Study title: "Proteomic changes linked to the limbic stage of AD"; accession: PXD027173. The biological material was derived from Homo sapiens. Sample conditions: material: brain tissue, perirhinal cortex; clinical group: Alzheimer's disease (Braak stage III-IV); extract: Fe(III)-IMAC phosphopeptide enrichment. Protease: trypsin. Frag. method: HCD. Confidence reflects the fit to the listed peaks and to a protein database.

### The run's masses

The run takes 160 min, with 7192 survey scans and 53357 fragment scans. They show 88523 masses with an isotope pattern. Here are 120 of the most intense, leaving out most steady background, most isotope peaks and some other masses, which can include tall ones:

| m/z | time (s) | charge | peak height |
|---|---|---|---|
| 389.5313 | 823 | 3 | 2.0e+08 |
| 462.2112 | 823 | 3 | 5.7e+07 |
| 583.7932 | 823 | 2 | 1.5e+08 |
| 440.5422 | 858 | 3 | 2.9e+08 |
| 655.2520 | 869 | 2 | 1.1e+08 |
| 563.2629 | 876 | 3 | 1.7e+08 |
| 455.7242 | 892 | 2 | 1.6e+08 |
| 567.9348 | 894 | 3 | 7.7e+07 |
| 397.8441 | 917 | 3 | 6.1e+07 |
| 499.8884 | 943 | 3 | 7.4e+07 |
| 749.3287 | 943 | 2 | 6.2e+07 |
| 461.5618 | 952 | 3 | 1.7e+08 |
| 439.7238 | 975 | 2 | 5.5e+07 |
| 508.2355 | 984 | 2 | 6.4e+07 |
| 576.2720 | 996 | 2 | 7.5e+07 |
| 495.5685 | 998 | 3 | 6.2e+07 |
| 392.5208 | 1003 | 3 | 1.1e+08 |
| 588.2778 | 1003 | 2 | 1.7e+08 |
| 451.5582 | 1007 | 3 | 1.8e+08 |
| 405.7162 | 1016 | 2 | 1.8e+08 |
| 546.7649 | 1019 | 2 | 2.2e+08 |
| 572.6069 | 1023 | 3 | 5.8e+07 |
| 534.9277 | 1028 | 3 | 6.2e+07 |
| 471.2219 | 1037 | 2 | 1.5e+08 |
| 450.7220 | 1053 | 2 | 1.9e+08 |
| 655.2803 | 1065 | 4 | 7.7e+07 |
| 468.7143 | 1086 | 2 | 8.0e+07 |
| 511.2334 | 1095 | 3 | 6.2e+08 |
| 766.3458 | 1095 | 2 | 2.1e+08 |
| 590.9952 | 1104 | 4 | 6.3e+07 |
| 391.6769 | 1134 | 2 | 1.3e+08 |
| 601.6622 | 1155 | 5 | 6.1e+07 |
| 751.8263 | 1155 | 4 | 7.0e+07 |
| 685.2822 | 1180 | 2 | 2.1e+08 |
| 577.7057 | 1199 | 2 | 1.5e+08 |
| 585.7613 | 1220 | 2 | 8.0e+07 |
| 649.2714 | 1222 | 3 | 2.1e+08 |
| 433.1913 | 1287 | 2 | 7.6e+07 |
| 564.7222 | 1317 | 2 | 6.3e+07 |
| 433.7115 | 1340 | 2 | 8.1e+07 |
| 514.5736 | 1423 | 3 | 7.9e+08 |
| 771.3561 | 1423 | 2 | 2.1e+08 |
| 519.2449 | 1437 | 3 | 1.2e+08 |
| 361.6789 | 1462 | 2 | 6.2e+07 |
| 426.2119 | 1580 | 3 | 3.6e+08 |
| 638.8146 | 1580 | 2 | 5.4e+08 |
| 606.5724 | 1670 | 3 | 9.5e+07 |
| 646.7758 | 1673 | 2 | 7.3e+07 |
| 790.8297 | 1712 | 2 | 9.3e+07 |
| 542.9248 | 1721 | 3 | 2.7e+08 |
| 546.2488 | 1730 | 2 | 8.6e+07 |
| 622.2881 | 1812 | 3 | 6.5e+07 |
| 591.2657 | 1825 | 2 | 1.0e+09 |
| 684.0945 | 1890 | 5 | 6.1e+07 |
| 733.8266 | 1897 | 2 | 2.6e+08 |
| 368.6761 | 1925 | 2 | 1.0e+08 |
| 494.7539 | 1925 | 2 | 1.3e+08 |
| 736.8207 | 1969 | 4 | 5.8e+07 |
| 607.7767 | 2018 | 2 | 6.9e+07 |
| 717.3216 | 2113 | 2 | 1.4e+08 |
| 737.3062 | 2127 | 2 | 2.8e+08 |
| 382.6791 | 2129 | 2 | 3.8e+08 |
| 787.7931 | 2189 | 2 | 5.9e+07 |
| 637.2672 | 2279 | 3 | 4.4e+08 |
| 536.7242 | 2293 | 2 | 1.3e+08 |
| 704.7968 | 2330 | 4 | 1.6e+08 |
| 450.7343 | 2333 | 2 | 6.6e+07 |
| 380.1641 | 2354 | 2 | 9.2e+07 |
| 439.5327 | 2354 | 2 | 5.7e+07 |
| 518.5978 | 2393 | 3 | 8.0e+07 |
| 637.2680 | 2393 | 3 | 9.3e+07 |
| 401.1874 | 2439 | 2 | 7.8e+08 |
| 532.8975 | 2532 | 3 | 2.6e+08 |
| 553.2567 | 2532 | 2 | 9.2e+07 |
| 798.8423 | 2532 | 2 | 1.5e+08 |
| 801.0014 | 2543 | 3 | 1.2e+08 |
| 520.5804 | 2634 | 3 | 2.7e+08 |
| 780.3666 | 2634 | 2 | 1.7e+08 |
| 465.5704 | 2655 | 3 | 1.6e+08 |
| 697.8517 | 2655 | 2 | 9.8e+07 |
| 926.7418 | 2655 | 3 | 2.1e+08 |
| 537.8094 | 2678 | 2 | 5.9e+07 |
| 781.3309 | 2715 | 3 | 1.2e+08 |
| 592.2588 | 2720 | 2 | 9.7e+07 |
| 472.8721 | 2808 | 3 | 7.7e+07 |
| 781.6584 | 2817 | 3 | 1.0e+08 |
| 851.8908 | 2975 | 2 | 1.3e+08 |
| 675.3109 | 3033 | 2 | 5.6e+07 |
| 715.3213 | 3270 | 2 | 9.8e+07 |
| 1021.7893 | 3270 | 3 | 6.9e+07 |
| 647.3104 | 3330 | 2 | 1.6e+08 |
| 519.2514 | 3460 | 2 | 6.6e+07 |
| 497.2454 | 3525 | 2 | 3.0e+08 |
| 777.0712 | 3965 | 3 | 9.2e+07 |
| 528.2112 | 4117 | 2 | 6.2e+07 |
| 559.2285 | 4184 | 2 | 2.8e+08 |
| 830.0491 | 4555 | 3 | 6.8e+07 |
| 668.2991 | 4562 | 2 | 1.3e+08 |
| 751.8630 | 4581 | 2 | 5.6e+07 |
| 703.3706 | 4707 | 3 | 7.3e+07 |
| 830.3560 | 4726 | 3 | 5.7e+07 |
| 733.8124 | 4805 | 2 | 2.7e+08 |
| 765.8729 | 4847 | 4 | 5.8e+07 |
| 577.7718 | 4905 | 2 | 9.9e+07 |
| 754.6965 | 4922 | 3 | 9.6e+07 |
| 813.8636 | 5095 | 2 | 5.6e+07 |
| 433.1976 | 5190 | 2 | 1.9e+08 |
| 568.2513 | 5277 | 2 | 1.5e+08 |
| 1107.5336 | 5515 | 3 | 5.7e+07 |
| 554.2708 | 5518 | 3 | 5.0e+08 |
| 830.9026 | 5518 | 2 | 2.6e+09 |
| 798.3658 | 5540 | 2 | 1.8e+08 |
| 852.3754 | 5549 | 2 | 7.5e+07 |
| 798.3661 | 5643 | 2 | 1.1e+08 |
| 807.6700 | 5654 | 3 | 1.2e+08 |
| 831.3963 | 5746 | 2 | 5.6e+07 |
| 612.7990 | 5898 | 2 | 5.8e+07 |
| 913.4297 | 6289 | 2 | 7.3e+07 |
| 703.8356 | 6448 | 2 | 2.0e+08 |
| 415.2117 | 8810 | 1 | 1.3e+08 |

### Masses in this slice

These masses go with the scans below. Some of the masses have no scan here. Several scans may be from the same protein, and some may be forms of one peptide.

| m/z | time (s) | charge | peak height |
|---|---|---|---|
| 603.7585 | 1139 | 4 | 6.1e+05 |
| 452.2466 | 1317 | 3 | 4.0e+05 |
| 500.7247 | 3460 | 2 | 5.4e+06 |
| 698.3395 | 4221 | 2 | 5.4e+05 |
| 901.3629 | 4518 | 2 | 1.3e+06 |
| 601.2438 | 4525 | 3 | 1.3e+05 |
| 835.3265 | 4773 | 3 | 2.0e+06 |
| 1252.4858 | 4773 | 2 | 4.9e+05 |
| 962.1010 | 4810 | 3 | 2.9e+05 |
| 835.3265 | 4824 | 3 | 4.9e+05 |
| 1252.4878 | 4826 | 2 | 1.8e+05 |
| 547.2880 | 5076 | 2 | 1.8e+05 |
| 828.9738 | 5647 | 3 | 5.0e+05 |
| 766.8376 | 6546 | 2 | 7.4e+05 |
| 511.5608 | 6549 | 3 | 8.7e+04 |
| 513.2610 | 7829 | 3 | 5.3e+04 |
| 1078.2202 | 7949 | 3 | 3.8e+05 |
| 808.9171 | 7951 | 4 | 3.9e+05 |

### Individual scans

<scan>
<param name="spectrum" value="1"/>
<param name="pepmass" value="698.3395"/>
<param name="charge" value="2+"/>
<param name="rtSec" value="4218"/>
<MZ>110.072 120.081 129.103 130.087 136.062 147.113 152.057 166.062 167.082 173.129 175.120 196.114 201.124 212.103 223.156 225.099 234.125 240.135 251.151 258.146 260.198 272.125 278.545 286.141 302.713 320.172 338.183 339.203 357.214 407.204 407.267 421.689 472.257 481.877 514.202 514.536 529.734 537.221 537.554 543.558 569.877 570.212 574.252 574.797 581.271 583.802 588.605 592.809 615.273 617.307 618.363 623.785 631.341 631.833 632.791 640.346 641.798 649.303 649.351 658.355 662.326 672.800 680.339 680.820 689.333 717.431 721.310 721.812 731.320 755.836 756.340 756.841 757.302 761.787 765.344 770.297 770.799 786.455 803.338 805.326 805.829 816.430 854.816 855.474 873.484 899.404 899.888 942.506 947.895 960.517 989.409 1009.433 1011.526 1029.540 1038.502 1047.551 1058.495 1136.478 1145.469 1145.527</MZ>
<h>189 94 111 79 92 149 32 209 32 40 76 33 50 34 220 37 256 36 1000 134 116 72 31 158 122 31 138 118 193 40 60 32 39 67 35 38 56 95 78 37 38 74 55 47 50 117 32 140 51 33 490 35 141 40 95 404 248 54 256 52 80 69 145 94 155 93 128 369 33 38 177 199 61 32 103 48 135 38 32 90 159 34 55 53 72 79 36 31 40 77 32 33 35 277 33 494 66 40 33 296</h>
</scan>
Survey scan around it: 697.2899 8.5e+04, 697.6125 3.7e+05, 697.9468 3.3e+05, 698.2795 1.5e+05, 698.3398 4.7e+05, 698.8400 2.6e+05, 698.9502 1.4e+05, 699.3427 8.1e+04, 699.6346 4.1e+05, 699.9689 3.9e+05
Peak labels: 251.15 -> b2, 1047.55 -> y10-H3PO4, 618.36 -> y5, 1145.53 -> y10, 649.35 -> precursor-H3PO4++, 641.80 -> y11++, 223.16 -> a2, 110.07 -> imm. H, 689.33 -> precursor-H2O++, 147.11 -> y1, 680.34 -> b7-H3PO4, 592.81 -> y11-H3PO4++, 338.18 -> b3, 260.20 -> y2, 129.10 -> y1-H2O, 632.79 -> y11-H2O++, 120.08 -> imm. F, 717.43 -> y6, 130.09 -> y1-NH3, 960.52 -> y9-H3PO4, 873.48 -> y8-H3PO4, 1058.50 -> y9, 407.27 -> y3, 581.27 -> b6-H3PO4, 407.20 -> b4-H2O, 1136.48 -> b10, 472.26 -> int. PNFL, 786.46 -> y7-H3PO4, 225.10 -> int. HS, 212.10 -> int. PN, 1038.50 -> b10-H3PO4, 989.41 -> b9, 320.17 -> b3-H2O
Best hit: LHSSSS(ph)VPNFLK
Assignment confidence: favoured
Also possible: LHSSS(ph)SVPNFLK - outside chance; LHSS(ph)SSVPNFLK - outside chance
Protein: Isoform 2 of TBC1 domain family member 1 (TBC1D1, Q86TI0-2)

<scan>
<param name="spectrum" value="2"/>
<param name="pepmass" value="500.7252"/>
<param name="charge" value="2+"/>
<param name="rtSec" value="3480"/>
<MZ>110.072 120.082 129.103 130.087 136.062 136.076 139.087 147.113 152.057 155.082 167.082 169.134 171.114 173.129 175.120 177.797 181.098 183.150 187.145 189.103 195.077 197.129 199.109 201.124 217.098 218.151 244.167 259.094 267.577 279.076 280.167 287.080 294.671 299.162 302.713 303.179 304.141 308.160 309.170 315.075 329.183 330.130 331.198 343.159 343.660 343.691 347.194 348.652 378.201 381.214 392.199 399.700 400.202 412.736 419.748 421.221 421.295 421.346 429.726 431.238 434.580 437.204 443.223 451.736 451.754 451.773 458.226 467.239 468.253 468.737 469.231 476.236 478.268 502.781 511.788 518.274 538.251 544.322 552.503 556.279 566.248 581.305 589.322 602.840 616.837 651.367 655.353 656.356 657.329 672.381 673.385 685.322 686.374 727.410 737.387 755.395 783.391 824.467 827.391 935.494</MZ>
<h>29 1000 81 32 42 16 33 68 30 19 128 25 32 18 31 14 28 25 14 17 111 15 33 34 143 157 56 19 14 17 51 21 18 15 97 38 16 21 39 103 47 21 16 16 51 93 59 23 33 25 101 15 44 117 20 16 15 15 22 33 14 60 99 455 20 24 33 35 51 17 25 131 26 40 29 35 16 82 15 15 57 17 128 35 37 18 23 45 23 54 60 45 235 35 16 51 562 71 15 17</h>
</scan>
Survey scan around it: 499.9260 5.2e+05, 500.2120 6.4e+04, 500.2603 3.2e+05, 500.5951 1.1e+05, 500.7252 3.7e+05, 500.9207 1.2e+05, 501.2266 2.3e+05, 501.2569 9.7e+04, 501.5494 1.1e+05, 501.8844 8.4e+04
Peak labels: 120.08 -> imm. F, 451.74 -> precursor-H3PO4++, 686.37 -> y6, 218.15 -> y2, 217.10 -> b2-H3PO4, 476.24 -> y4, 589.32 -> y5, 315.08 -> b2, 343.69 -> y6++, 129.10 -> y1-H2O, 147.11 -> y1, 347.19 -> y3, 755.40 -> y7-H3PO4, 329.18 -> y3-H2O, 685.32 -> b6-H3PO4, 201.12 -> y2-NH3, 458.23 -> y4-H2O, 378.20 -> y7-H3PO4++, 130.09 -> y1-NH3, 469.23 -> int. PIEE, 287.08 -> a2, 330.13 -> int. EEA, 259.09 -> int. EE, 556.28 -> b5-H3PO4
Best hit: FS(ph)PIEEAK
Assignment confidence: secure
Also possible: none found
Protein: Protein bassoon (BSN, Q9UPA5)

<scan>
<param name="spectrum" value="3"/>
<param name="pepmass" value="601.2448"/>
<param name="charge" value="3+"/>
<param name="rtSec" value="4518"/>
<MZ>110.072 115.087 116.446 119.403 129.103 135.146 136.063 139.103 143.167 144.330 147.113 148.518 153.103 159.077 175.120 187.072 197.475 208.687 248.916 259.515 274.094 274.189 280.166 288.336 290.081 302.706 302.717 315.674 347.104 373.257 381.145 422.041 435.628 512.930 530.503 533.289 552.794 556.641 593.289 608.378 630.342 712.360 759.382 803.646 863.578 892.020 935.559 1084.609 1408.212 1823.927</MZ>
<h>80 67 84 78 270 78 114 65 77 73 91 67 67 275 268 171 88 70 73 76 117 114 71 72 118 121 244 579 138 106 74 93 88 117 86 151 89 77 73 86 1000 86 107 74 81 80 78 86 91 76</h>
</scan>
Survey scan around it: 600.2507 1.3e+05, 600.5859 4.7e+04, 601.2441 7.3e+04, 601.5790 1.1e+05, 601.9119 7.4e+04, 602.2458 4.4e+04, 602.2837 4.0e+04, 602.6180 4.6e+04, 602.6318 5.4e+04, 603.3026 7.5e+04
Peak labels: 630.34 -> y5, 315.67 -> y5++, 159.08 -> a2, 175.12 -> y1, 187.07 -> b2, 533.29 -> y4, 347.10 -> b3, 290.08 -> int. C(cam)E, 274.19 -> y2, 759.38 -> y6, 373.26 -> y3
Best hit: DAC(cam)ELES(ph)GTEPC(cam)VVR
Assignment confidence: probable
Also possible: DAC(cam)ELESGT(ph)EPC(cam)VVR - outside chance
Protein: Protein bassoon (BSN, Q9UPA5)

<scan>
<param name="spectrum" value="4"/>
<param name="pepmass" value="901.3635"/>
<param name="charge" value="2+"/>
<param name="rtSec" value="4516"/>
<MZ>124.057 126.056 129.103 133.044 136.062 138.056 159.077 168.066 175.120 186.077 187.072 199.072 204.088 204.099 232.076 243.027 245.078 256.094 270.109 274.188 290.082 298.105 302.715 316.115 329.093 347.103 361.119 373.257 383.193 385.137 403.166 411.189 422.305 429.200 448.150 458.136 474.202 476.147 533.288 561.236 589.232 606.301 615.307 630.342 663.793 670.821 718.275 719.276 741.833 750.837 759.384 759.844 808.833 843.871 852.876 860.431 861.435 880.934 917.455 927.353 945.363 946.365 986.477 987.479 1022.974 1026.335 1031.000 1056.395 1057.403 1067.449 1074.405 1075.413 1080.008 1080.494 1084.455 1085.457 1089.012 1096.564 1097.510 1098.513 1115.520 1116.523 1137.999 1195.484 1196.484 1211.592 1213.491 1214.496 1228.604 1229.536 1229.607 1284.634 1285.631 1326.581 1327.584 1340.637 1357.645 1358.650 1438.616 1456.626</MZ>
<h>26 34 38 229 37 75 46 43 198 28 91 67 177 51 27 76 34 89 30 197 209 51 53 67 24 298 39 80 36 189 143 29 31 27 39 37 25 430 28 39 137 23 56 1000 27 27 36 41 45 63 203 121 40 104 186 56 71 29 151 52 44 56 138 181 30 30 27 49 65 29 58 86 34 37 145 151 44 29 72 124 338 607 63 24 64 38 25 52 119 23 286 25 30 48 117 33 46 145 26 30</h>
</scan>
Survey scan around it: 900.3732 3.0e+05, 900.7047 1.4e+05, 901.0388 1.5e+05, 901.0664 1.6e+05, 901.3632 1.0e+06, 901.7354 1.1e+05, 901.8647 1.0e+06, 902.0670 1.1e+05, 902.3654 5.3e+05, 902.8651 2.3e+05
Same neutral mass as scan 3, at another charge and at about the same time. Shared peaks include scan 3's b2, b3, y1, y2, y3, y4, y5 and y6.
Peak labels: 630.34 -> y5, 476.15 -> b4, 1115.52 -> y10-H3PO4, 347.10 -> b3, 133.04 -> imm. C(cam), 290.08 -> int. C(cam)E, 759.38 -> y6, 175.12 -> y1, 274.19 -> y2, 1085.46 -> y9 M+1, 917.46 -> y8, 1084.46 -> y9, 403.17 -> int. C(cam)EL, 986.48 -> y9-H3PO4, 589.23 -> b5, 1228.60 -> y11-H3PO4, 187.07 -> b2, 373.26 -> y3, 1074.41 -> b10-H3PO4, 860.43 -> y7, 1326.58 -> y11, 159.08 -> a2, 1357.65 -> y12-H3PO4, 945.36 -> b9-H3PO4, 448.15 -> a4, 561.24 -> a5, 361.12 -> int. AC(cam)E, 458.14 -> b4-H2O, 718.28 -> b6, 533.29 -> y4, 232.08 -> int. AC(cam), 663.79 -> y11++, 474.20 -> int. AC(cam)EL, 1213.49 -> y10, 1195.48 -> y10-H2O, 329.09 -> b3-H2O
Best hit: DAC(cam)ELES(ph)GTEPC(cam)VVR
Assignment confidence: secure
Also possible: none found
Protein: Protein bassoon (BSN, Q9UPA5)

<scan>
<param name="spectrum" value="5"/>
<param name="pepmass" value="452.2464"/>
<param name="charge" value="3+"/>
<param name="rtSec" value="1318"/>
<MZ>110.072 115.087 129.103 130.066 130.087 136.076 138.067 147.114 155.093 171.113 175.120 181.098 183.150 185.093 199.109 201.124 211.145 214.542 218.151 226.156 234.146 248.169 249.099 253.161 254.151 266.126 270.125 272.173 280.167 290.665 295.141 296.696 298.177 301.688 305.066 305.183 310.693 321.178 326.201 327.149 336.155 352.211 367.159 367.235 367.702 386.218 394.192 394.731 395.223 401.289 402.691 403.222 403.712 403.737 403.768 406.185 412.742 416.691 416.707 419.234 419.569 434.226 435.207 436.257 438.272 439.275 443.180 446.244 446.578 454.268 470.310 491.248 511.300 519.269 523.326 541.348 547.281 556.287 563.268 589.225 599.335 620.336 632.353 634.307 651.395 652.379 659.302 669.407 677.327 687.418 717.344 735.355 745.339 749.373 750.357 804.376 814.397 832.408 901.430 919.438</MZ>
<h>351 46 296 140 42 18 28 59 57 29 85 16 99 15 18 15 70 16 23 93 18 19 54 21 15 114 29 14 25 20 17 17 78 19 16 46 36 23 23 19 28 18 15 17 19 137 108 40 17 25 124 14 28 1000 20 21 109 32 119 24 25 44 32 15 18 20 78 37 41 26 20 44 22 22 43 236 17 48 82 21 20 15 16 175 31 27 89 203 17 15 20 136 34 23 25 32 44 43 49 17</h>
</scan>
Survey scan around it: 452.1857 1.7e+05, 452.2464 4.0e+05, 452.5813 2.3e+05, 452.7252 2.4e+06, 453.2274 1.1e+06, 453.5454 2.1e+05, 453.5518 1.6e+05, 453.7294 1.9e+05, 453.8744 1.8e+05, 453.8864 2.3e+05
Peak labels: 129.10 -> y1-H2O, 634.31 -> y6, 735.36 -> y7, 416.71 -> y8++, 226.16 -> b2, 563.27 -> y5, 298.18 -> int. PLS, 147.11 -> y1, 901.43 -> y9-H2O, 556.29 -> y11-H2O++, 305.18 -> y3, 434.23 -> y4, 814.40 -> y8-H2O, 832.41 -> y8, 523.33 -> b5, 130.09 -> y1-NH3, 446.58 -> precursor-H2O+++ M+1, 446.24 -> precursor-H2O+++, 310.69 -> b6++, 280.17 -> int. PLS-H2O, 218.15 -> y2, 253.16 -> b5-H2O++, 717.34 -> y7-H2O, 301.69 -> b6-H2O++, 352.21 -> b7-H2O++, 919.44 -> y9, 201.12 -> y2-NH3, 620.34 -> y12-H2O++
Best hit: PKPLSPTAEESAK
Assignment confidence: secure
Also possible: none found
Protein: Protein bassoon (BSN, Q9UPA5)

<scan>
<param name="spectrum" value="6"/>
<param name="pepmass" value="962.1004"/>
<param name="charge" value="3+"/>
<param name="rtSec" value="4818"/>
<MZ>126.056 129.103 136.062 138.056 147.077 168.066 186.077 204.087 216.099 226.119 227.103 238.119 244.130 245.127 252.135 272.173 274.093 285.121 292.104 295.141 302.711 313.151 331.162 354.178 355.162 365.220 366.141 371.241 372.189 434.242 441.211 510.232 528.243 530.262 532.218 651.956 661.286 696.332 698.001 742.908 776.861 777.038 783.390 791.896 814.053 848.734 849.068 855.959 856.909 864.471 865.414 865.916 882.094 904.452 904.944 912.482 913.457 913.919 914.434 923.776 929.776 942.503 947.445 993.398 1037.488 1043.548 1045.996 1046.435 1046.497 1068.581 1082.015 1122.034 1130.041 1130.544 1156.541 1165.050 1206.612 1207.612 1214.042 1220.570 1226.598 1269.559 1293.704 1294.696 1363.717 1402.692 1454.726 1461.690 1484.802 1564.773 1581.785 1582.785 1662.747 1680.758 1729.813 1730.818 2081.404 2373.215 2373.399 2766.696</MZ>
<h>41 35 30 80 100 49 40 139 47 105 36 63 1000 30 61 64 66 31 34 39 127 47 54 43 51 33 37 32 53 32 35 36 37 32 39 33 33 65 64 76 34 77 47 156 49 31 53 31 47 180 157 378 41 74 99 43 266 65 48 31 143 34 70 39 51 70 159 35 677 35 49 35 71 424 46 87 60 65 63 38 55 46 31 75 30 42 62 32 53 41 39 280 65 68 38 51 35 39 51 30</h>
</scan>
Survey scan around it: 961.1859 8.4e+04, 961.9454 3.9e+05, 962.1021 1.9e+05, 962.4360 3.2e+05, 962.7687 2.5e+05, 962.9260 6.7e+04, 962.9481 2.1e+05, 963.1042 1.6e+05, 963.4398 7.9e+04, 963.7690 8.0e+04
Peak labels: 244.13 -> b3, 1046.00 -> y18++, 865.41 -> y15++, 226.12 -> b3-H2O, 1130.04 -> y20++, 1043.55 -> y9, 1207.61 -> y10 M+1, 696.33 -> b8-H3PO4, 272.17 -> y2, 1206.61 -> y10, 331.16 -> b4, 1037.49 -> y18-NH3++, 1730.82 -> y15 M+1, 313.15 -> b4-H2O, 1729.81 -> y15, 528.24 -> b6-H3PO4, 441.21 -> b5-H2O, 942.50 -> y8, 661.29 -> int. PTYPSD, 530.26 -> int. PAPTY, 371.24 -> y3
Best hit: GSVSQS(ph)PAPTYPSDSHYTSLEQNVPR
Assignment confidence: probable
Also possible: none found
Protein: Protein bassoon (BSN, Q9UPA5)

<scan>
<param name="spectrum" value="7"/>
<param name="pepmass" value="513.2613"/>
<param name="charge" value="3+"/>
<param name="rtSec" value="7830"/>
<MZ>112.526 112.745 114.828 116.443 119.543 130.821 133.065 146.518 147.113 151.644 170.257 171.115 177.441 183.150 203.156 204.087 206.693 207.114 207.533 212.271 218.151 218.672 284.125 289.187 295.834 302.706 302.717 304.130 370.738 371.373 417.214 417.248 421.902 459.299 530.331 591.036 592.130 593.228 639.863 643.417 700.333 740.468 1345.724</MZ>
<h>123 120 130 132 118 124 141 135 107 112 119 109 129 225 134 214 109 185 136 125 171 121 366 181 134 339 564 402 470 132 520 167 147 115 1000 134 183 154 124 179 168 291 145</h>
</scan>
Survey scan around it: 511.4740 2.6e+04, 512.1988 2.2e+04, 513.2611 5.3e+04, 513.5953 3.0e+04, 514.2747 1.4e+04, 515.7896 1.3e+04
Peak labels: 530.33 -> y5, 417.21 -> b4-H3PO4, 370.74 -> y7++, 304.13 -> b3-H3PO4, 284.13 -> int. PAD, 740.47 -> y7, 289.19 -> y3, 643.42 -> y6, 218.15 -> y2, 700.33 -> b7-H3PO4, 417.25 -> y4, 147.11 -> y1
Best hit: S(ph)FSLPADPILQAAK
Assignment confidence: uncertain
Also possible: SFS(ph)LPADPILQAAK - uncertain
Protein: Protein phosphatase 1 regulatory subunit 3G (PPP1R3G, B7ZBB8)

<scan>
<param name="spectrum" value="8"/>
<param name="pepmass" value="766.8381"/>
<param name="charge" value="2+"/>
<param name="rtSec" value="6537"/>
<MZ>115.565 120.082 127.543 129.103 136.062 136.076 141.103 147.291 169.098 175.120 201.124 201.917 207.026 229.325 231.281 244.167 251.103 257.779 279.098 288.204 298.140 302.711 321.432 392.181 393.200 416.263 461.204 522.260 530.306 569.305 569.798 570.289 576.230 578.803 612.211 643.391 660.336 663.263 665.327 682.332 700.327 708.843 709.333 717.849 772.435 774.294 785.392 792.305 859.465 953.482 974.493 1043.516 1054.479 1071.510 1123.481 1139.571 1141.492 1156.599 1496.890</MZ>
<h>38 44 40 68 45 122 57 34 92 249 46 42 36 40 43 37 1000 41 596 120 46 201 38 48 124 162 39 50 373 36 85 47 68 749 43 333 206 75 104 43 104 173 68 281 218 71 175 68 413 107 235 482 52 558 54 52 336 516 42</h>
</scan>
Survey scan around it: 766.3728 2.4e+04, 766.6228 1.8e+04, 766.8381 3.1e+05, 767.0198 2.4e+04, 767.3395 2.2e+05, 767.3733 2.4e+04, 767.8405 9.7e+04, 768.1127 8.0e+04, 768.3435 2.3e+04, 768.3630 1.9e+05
Peak labels: 251.10 -> a2, 578.80 -> y10-H3PO4++, 279.10 -> b2, 1156.60 -> y10-H3PO4, 1043.52 -> y9-H3PO4, 859.47 -> y7, 530.31 -> y4, 1141.49 -> y9, 643.39 -> y5, 717.85 -> precursor-H3PO4++, 175.12 -> y1, 974.49 -> y8, 772.44 -> y6, 660.34 -> y11-H3PO4++, 416.26 -> y3, 136.08 -> imm. Y, 288.20 -> y2, 663.26 -> b6-H3PO4, 576.23 -> b5-H3PO4, 792.31 -> b7-H3PO4, 1123.48 -> y9-H2O, 522.26 -> y9-H3PO4++, 392.18 -> b3, 461.20 -> b4-H3PO4
Best hit: DYLS(ph)DSELNQLR
Assignment confidence: secure
Also possible: none found
Protein: Protein bassoon (BSN, Q9UPA5)

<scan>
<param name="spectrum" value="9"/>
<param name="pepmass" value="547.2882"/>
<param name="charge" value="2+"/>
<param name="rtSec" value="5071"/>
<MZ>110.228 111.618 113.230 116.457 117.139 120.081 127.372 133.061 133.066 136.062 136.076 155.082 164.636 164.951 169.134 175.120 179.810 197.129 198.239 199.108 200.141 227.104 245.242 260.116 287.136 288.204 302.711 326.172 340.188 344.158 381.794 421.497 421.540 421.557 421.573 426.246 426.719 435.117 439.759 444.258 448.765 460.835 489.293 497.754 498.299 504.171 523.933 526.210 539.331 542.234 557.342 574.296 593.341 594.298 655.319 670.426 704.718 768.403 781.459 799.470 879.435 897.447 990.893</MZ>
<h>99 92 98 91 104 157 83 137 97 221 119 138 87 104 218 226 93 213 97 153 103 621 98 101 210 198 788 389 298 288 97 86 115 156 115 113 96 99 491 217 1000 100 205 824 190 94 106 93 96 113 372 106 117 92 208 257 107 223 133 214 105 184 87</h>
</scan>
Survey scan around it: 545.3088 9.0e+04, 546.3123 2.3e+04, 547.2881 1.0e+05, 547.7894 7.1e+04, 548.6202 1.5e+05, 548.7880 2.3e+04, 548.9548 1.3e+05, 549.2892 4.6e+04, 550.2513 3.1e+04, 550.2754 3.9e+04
Peak labels: 448.77 -> y8-H3PO4++, 497.75 -> y8++, 227.10 -> int. PE, 326.17 -> b3, 557.34 -> y5-H3PO4, 340.19 -> int. PEI, 670.43 -> y6-H3PO4, 175.12 -> y1, 768.40 -> y6, 169.13 -> a2, 444.26 -> y4-H3PO4, 799.47 -> y7-H3PO4, 197.13 -> b2, 655.32 -> y5, 288.20 -> y2, 498.30 -> precursor-H3PO4++, 897.45 -> y7, 199.11 -> int. PE-CO, 542.23 -> y4, 879.44 -> y7-H2O
Best hit: VPEIISS(ph)IR
Assignment confidence: uncertain
Also possible: VPEIIS(ph)SIR - uncertain
Protein: Isoform 2 of TBC1 domain family member 1 (TBC1D1, Q86TI0-2) (or a close relative)

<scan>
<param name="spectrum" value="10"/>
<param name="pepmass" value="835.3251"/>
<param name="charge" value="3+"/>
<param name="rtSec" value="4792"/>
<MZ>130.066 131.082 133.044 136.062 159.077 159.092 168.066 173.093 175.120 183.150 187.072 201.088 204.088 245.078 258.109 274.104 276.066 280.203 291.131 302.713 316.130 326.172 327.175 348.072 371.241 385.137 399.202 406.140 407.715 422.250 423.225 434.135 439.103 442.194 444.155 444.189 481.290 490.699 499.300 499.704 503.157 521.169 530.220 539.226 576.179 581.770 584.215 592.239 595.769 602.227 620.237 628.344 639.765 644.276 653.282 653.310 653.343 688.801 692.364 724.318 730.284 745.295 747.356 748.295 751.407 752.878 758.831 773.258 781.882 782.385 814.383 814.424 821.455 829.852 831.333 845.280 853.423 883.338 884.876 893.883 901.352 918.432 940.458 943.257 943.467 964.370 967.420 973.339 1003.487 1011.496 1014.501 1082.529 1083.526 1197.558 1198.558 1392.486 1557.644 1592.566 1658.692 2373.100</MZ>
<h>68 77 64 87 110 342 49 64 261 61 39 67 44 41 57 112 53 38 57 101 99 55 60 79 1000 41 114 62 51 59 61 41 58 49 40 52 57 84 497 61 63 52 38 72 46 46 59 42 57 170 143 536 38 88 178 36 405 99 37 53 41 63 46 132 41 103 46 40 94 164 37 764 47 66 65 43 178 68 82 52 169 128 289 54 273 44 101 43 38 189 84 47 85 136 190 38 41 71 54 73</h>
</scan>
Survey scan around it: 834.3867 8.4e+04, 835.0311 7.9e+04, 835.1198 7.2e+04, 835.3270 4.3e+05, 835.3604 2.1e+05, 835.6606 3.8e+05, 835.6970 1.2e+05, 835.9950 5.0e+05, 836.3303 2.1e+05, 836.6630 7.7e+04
Peak labels: 371.24 -> y3, 814.42 -> y6, 628.34 -> y5, 499.30 -> y4, 159.09 -> imm. W, 943.47 -> y7, 175.12 -> y1, 1198.56 -> y10-H3PO4, 602.23 -> b6-H2O, 620.24 -> b6, 748.30 -> b7, 399.20 -> y6-NH3++, 274.10 -> b3, 159.08 -> b2, 316.13 -> int. EW, 1083.53 -> y9-H3PO4, 1014.50 -> y8, 131.08 -> a2, 1592.57 -> b15-H3PO4, 201.09 -> int. AE, 829.85 -> y14-H3PO4++, 831.33 -> b8-H2O, 133.04 -> imm. C(cam), 173.09 -> int. AE-CO, 503.16 -> b5-H2O, 406.14 -> a4, 258.11 -> int. EQ, 481.29 -> y4-H2O, 1658.69 -> y14-H3PO4, 276.07 -> int. DC(cam), 521.17 -> b5, 444.19 -> int. WEQ, 893.88 -> y15-H3PO4++, 407.72 -> y6++, 964.37 -> b9, 592.24 -> a6, 730.28 -> b7-H2O, 434.14 -> b4, 1557.64 -> y13-H3PO4, 245.08 -> int. DE, 187.07 -> int. AD, 639.77 -> y10-H2O++, 1392.49 -> b13-H3PO4
Best hit: SADC(cam)SVQTDDEDS(ph)AEWEQPVR
Assignment confidence: secure
Also possible: none found
Protein: Protein bassoon (BSN, Q9UPA5)

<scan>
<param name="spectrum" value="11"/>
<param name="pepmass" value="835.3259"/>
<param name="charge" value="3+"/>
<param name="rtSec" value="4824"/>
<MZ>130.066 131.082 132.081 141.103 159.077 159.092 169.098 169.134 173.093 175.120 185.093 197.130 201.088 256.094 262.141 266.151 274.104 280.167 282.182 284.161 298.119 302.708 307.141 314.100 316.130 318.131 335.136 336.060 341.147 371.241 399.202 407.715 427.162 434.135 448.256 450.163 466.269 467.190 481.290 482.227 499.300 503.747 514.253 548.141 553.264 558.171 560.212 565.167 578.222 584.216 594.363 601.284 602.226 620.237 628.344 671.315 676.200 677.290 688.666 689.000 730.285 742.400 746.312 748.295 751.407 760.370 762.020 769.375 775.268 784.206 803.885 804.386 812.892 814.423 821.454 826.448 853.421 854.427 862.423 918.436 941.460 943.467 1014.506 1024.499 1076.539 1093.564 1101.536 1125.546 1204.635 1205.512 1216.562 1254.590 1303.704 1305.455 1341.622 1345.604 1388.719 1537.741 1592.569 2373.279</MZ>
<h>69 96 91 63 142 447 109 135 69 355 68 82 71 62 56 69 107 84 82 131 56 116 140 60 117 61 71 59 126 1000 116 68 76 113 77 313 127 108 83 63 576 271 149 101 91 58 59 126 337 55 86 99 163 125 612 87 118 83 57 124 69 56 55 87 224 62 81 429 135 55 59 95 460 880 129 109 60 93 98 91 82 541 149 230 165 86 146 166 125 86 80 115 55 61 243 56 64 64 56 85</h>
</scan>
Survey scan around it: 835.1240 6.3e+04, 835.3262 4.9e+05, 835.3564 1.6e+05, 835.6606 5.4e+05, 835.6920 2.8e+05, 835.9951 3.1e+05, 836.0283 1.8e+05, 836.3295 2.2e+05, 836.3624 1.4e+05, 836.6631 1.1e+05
The same precursor as scan 10. A modification may sit on another residue here, which would move the fragments between the two sites. Recurring here: that scan's y1, y3, y4, y5, y6, y6++, y7 and y8.
Peak labels: 371.24 -> y3, 814.42 -> y6, 628.34 -> y5, 499.30 -> y4, 943.47 -> y7, 159.09 -> imm. W, 175.12 -> y1, 602.23 -> b6-H2O, 1014.51 -> y8, 1101.54 -> y9, 159.08 -> b2, 169.13 -> int. PV-CO, 620.24 -> b6, 316.13 -> int. EW, 399.20 -> y6-NH3++, 434.14 -> b4, 274.10 -> b3, 131.08 -> a2, 748.30 -> b7, 481.29 -> y4-H2O, 197.13 -> int. PV, 1216.56 -> y10, 201.09 -> int. AE, 173.09 -> int. AE-CO, 730.29 -> b7-H2O, 407.72 -> y6++, 256.09 -> b3-H2O, 1305.46 -> b12-H3PO4, 298.12 -> int. EW-H2O, 1345.60 -> y11, 1592.57 -> b15-H3PO4
Best hit: SADC(cam)SVQT(ph)DDEDSAEWEQPVR
Assignment confidence: probable
Also possible: none found
Protein: Protein bassoon (BSN, Q9UPA5)

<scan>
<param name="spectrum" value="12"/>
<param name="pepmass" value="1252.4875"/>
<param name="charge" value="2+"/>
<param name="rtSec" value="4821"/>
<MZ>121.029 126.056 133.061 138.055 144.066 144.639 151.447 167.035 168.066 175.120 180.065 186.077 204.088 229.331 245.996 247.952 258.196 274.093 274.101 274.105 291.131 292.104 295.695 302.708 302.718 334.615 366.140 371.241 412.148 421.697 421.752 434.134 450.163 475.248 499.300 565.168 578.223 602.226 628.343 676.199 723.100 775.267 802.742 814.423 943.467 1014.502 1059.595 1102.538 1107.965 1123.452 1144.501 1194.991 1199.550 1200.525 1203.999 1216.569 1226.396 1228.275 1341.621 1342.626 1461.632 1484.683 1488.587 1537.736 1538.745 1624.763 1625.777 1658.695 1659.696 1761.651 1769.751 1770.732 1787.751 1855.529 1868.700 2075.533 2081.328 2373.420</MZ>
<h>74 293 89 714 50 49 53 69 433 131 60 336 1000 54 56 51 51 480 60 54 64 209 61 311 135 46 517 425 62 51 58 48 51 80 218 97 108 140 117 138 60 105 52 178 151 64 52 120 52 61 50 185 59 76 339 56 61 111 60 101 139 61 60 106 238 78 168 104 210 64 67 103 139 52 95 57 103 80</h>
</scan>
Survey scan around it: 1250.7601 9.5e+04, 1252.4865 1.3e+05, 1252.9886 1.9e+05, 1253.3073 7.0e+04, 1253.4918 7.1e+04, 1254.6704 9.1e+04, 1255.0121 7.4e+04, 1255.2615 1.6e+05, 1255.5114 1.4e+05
The same neutral mass as scan 11, at another charge and at about the same time. A modification may sit on another residue here, which would move the fragments between the two sites. The peaks in common include that scan's y1, y3, y4, y5, y6, y7, y8 and y10.
Peak labels: 371.24 -> y3, 499.30 -> y4, 1659.70 -> y14-NH3, 814.42 -> y6, 943.47 -> y7, 602.23 -> b6-H3PO4, 1787.75 -> y15-NH3, 175.12 -> y1, 628.34 -> y5, 1658.70 -> y14-H2O, 1014.50 -> y8, 1216.57 -> y10, 274.11 -> b3, 434.13 -> b4
Best hit: SADC(cam)S(ph)VQTDDEDSAEWEQPVR
Assignment confidence: uncertain
Also possible: SADC(cam)SVQT(ph)DDEDSAEWEQPVR - outside chance
Protein: Protein bassoon (BSN, Q9UPA5)

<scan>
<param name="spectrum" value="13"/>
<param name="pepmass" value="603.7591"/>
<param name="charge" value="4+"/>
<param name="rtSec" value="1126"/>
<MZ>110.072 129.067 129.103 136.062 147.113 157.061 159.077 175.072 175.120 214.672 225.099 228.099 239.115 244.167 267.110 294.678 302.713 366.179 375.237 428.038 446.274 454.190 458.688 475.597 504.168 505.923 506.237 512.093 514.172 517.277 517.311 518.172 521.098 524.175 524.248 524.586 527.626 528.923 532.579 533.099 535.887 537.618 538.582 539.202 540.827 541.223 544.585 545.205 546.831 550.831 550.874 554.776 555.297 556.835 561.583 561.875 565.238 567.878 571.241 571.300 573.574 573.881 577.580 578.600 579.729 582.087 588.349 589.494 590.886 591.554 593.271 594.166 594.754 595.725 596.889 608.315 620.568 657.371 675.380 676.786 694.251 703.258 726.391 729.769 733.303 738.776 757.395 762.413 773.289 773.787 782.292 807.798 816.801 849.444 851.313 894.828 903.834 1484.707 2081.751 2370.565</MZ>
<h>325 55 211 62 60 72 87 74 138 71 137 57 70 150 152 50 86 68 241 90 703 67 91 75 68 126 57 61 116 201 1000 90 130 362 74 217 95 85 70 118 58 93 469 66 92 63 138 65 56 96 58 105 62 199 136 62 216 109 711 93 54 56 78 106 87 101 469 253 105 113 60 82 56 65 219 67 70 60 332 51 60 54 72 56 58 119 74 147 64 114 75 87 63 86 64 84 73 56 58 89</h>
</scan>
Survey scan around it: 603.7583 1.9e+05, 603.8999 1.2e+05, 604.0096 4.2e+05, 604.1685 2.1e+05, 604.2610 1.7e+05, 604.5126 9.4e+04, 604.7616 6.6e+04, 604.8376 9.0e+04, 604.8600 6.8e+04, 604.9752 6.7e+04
Peak labels: 517.31 -> y5, 446.27 -> y4, 588.35 -> y6, 675.38 -> y7, 110.07 -> imm. H, 375.24 -> y3, 762.41 -> y8, 175.12 -> y1, 225.10 -> b2, 738.78 -> b14++, 773.79 -> b15-H2O++ M+1, 849.44 -> y9, 782.29 -> b15++, 903.83 -> b18-H2O++, 773.29 -> b15-H2O++, 816.80 -> b16-H2O++, 694.25 -> b13-H2O++, 657.37 -> y7-H2O, 550.87 -> b16+++, 733.30 -> b15-H3PO4++, 729.77 -> b14-H2O++, 703.26 -> b13++, 294.68 -> y6++
Best hit: HSDSGS(ph)DSKHDATASSSSAAATVR
Assignment confidence: outside chance
Also possible: HSDS(ph)GSDSKHDATASSSSAAATVR - outside chance; HSDSGSDS(ph)KHDATASSSSAAATVR - outside chance; HSDSGSDSKHDAT(ph)ASSSSAAATVR - outside chance
Protein: Protein bassoon (BSN, Q9UPA5)

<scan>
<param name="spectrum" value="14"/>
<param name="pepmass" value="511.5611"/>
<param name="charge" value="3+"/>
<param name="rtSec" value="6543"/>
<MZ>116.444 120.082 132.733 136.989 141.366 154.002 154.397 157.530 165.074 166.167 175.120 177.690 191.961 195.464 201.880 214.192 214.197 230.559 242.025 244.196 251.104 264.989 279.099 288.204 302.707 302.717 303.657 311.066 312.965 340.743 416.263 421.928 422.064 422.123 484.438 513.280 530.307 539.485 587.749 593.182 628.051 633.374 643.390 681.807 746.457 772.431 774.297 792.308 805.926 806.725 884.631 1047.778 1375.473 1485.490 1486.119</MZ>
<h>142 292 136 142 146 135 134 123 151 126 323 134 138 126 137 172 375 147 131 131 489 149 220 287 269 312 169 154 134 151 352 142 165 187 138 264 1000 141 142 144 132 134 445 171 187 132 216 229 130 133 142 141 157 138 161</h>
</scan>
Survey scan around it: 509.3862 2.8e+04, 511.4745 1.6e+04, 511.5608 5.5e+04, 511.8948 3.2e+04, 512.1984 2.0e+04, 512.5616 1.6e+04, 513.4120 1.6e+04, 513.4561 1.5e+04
The same neutral mass as scan 8, in a different charge state and at about the same time. Recurring here: that scan's b2, y1, y2, y3, y4, y5 and y6.
Peak labels: 530.31 -> y4, 251.10 -> a2, 643.39 -> y5, 416.26 -> y3, 175.12 -> y1, 288.20 -> y2, 513.28 -> y4-NH3, 792.31 -> b7-H3PO4, 279.10 -> b2, 772.43 -> y6
Best hit: DYLS(ph)DSELNQLR
Assignment confidence: favoured
Also possible: DYLSDS(ph)ELNQLR - outside chance
Protein: Protein bassoon (BSN, Q9UPA5)

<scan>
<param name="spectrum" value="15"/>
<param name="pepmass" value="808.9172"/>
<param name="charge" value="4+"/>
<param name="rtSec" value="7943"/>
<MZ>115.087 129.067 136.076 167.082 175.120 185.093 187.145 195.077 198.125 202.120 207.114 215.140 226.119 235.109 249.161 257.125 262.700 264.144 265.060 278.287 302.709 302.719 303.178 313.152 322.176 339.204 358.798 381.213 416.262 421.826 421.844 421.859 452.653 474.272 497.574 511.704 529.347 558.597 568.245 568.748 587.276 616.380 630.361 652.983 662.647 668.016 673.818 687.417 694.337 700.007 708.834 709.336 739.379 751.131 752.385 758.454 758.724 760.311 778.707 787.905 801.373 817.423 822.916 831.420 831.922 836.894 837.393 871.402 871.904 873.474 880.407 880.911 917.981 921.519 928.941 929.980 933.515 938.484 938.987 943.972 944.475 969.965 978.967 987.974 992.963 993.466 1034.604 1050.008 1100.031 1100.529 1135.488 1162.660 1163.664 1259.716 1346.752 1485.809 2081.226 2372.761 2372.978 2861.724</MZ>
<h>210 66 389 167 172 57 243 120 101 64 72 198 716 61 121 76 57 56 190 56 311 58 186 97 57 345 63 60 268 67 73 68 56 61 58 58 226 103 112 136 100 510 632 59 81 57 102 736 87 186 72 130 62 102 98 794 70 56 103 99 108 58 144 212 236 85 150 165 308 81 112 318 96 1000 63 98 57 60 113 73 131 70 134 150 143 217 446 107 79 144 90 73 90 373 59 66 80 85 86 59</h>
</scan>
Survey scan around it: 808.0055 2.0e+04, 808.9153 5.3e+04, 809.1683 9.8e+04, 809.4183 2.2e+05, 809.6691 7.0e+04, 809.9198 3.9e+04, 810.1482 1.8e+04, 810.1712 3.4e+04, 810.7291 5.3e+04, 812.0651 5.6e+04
Peak labels: 921.52 -> y8, 758.45 -> y7, 687.42 -> y6, 226.12 -> int. PQ, 630.36 -> y11++, 616.38 -> y5, 1034.60 -> y9, 136.08 -> imm. Y, 1259.72 -> y11, 339.20 -> int. PQL, 416.26 -> y3, 187.15 -> a2, 529.35 -> y4, 215.14 -> b2, 265.06 -> int. PS(ph), 303.18 -> y2, 175.12 -> y1, 167.08 -> int. SP-H2O, 1100.53 -> b21++ M+1, 978.97 -> b19-NH3++, 938.99 -> b19-H3PO4++ M+1, 198.13 -> int. PQ-CO, 313.15 -> int. SPQ, 1163.66 -> y10 M+1, 1100.03 -> b21++, 257.13 -> int. AGQ, 1162.66 -> y10, 207.11 -> int. YA-CO, 129.07 -> int. AG, 235.11 -> int. YA, 381.21 -> b4-H3PO4, 938.48 -> b19-H3PO4++, 1346.75 -> y12, 185.09 -> int. SP, 933.52 -> y18-H2O++
Best hit: TLPS(ph)PPPEEAHLPLAGQASPQLYAASLLQR
Assignment confidence: probable
Also possible: TLPSPPPEEAHLPLAGQAS(ph)PQLYAASLLQR - outside chance
Protein: Protein bassoon (BSN, Q9UPA5)

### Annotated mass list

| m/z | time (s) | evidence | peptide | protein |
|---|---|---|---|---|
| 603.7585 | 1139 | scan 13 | HSDSGS(ph)DSKHDATASSSSAAATVR (site uncertain) | BSN |
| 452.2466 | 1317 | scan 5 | PKPLSPTAEESAK | BSN |
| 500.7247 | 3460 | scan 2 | FS(ph)PIEEAK | BSN |
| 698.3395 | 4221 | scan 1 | LHSSSS(ph)VPNFLK (site uncertain) | TBC1D1 |
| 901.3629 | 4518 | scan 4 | DAC(cam)ELES(ph)GTEPC(cam)VVR | BSN |
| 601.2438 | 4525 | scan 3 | DAC(cam)ELES(ph)GTEPC(cam)VVR (site uncertain) | BSN |
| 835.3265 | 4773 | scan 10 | SADC(cam)SVQTDDEDS(ph)AEWEQPVR | BSN |
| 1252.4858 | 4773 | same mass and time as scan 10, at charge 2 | SADC(cam)SVQTDDEDS(ph)AEWEQPVR | BSN |
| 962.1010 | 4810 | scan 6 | GSVSQS(ph)PAPTYPSDSHYTSLEQNVPR | BSN |
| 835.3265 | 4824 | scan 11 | SADC(cam)SVQT(ph)DDEDSAEWEQPVR | BSN |
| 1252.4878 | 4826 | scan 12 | SADC(cam)S(ph)VQTDDEDSAEWEQPVR (site uncertain) | BSN |
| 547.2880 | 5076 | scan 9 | VPEIISS(ph)IR (site uncertain) | TBC1D1 (or a close relative) |
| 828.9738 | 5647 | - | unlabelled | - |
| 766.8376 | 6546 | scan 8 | DYLS(ph)DSELNQLR | BSN |
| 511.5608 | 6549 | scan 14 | DYLS(ph)DSELNQLR (site uncertain) | BSN |
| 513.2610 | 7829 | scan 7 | S(ph)FSLPADPILQAAK (site uncertain) | PPP1R3G |
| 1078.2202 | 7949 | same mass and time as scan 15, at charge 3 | TLPS(ph)PPPEEAHLPLAGQASPQLYAASLLQR (site uncertain) | BSN |
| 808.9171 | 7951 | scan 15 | TLPS(ph)PPPEEAHLPLAGQASPQLYAASLLQR (site uncertain) | BSN |

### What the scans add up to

- Scans 1 and 9: 2 peptides of Isoform 2 of TBC1 domain family member 1 (TBC1D1, Q86TI0-2). These scans cover residues 140-148 and 702-713 of its 1159 residues. 1 of the peptides could also come from a close relative.
- Scans 2, 3, 4, 5, 6, 8, 10, 11, 12, 13, 14 and 15: 8 peptides of Protein bassoon (BSN, Q9UPA5). These scans cover residues 2564-2578, 2607-2627, 2636-2659, 2853-2865, 2896-2925, 3010-3021, 3204-3229 and 3372-3379 of its 3926 residues.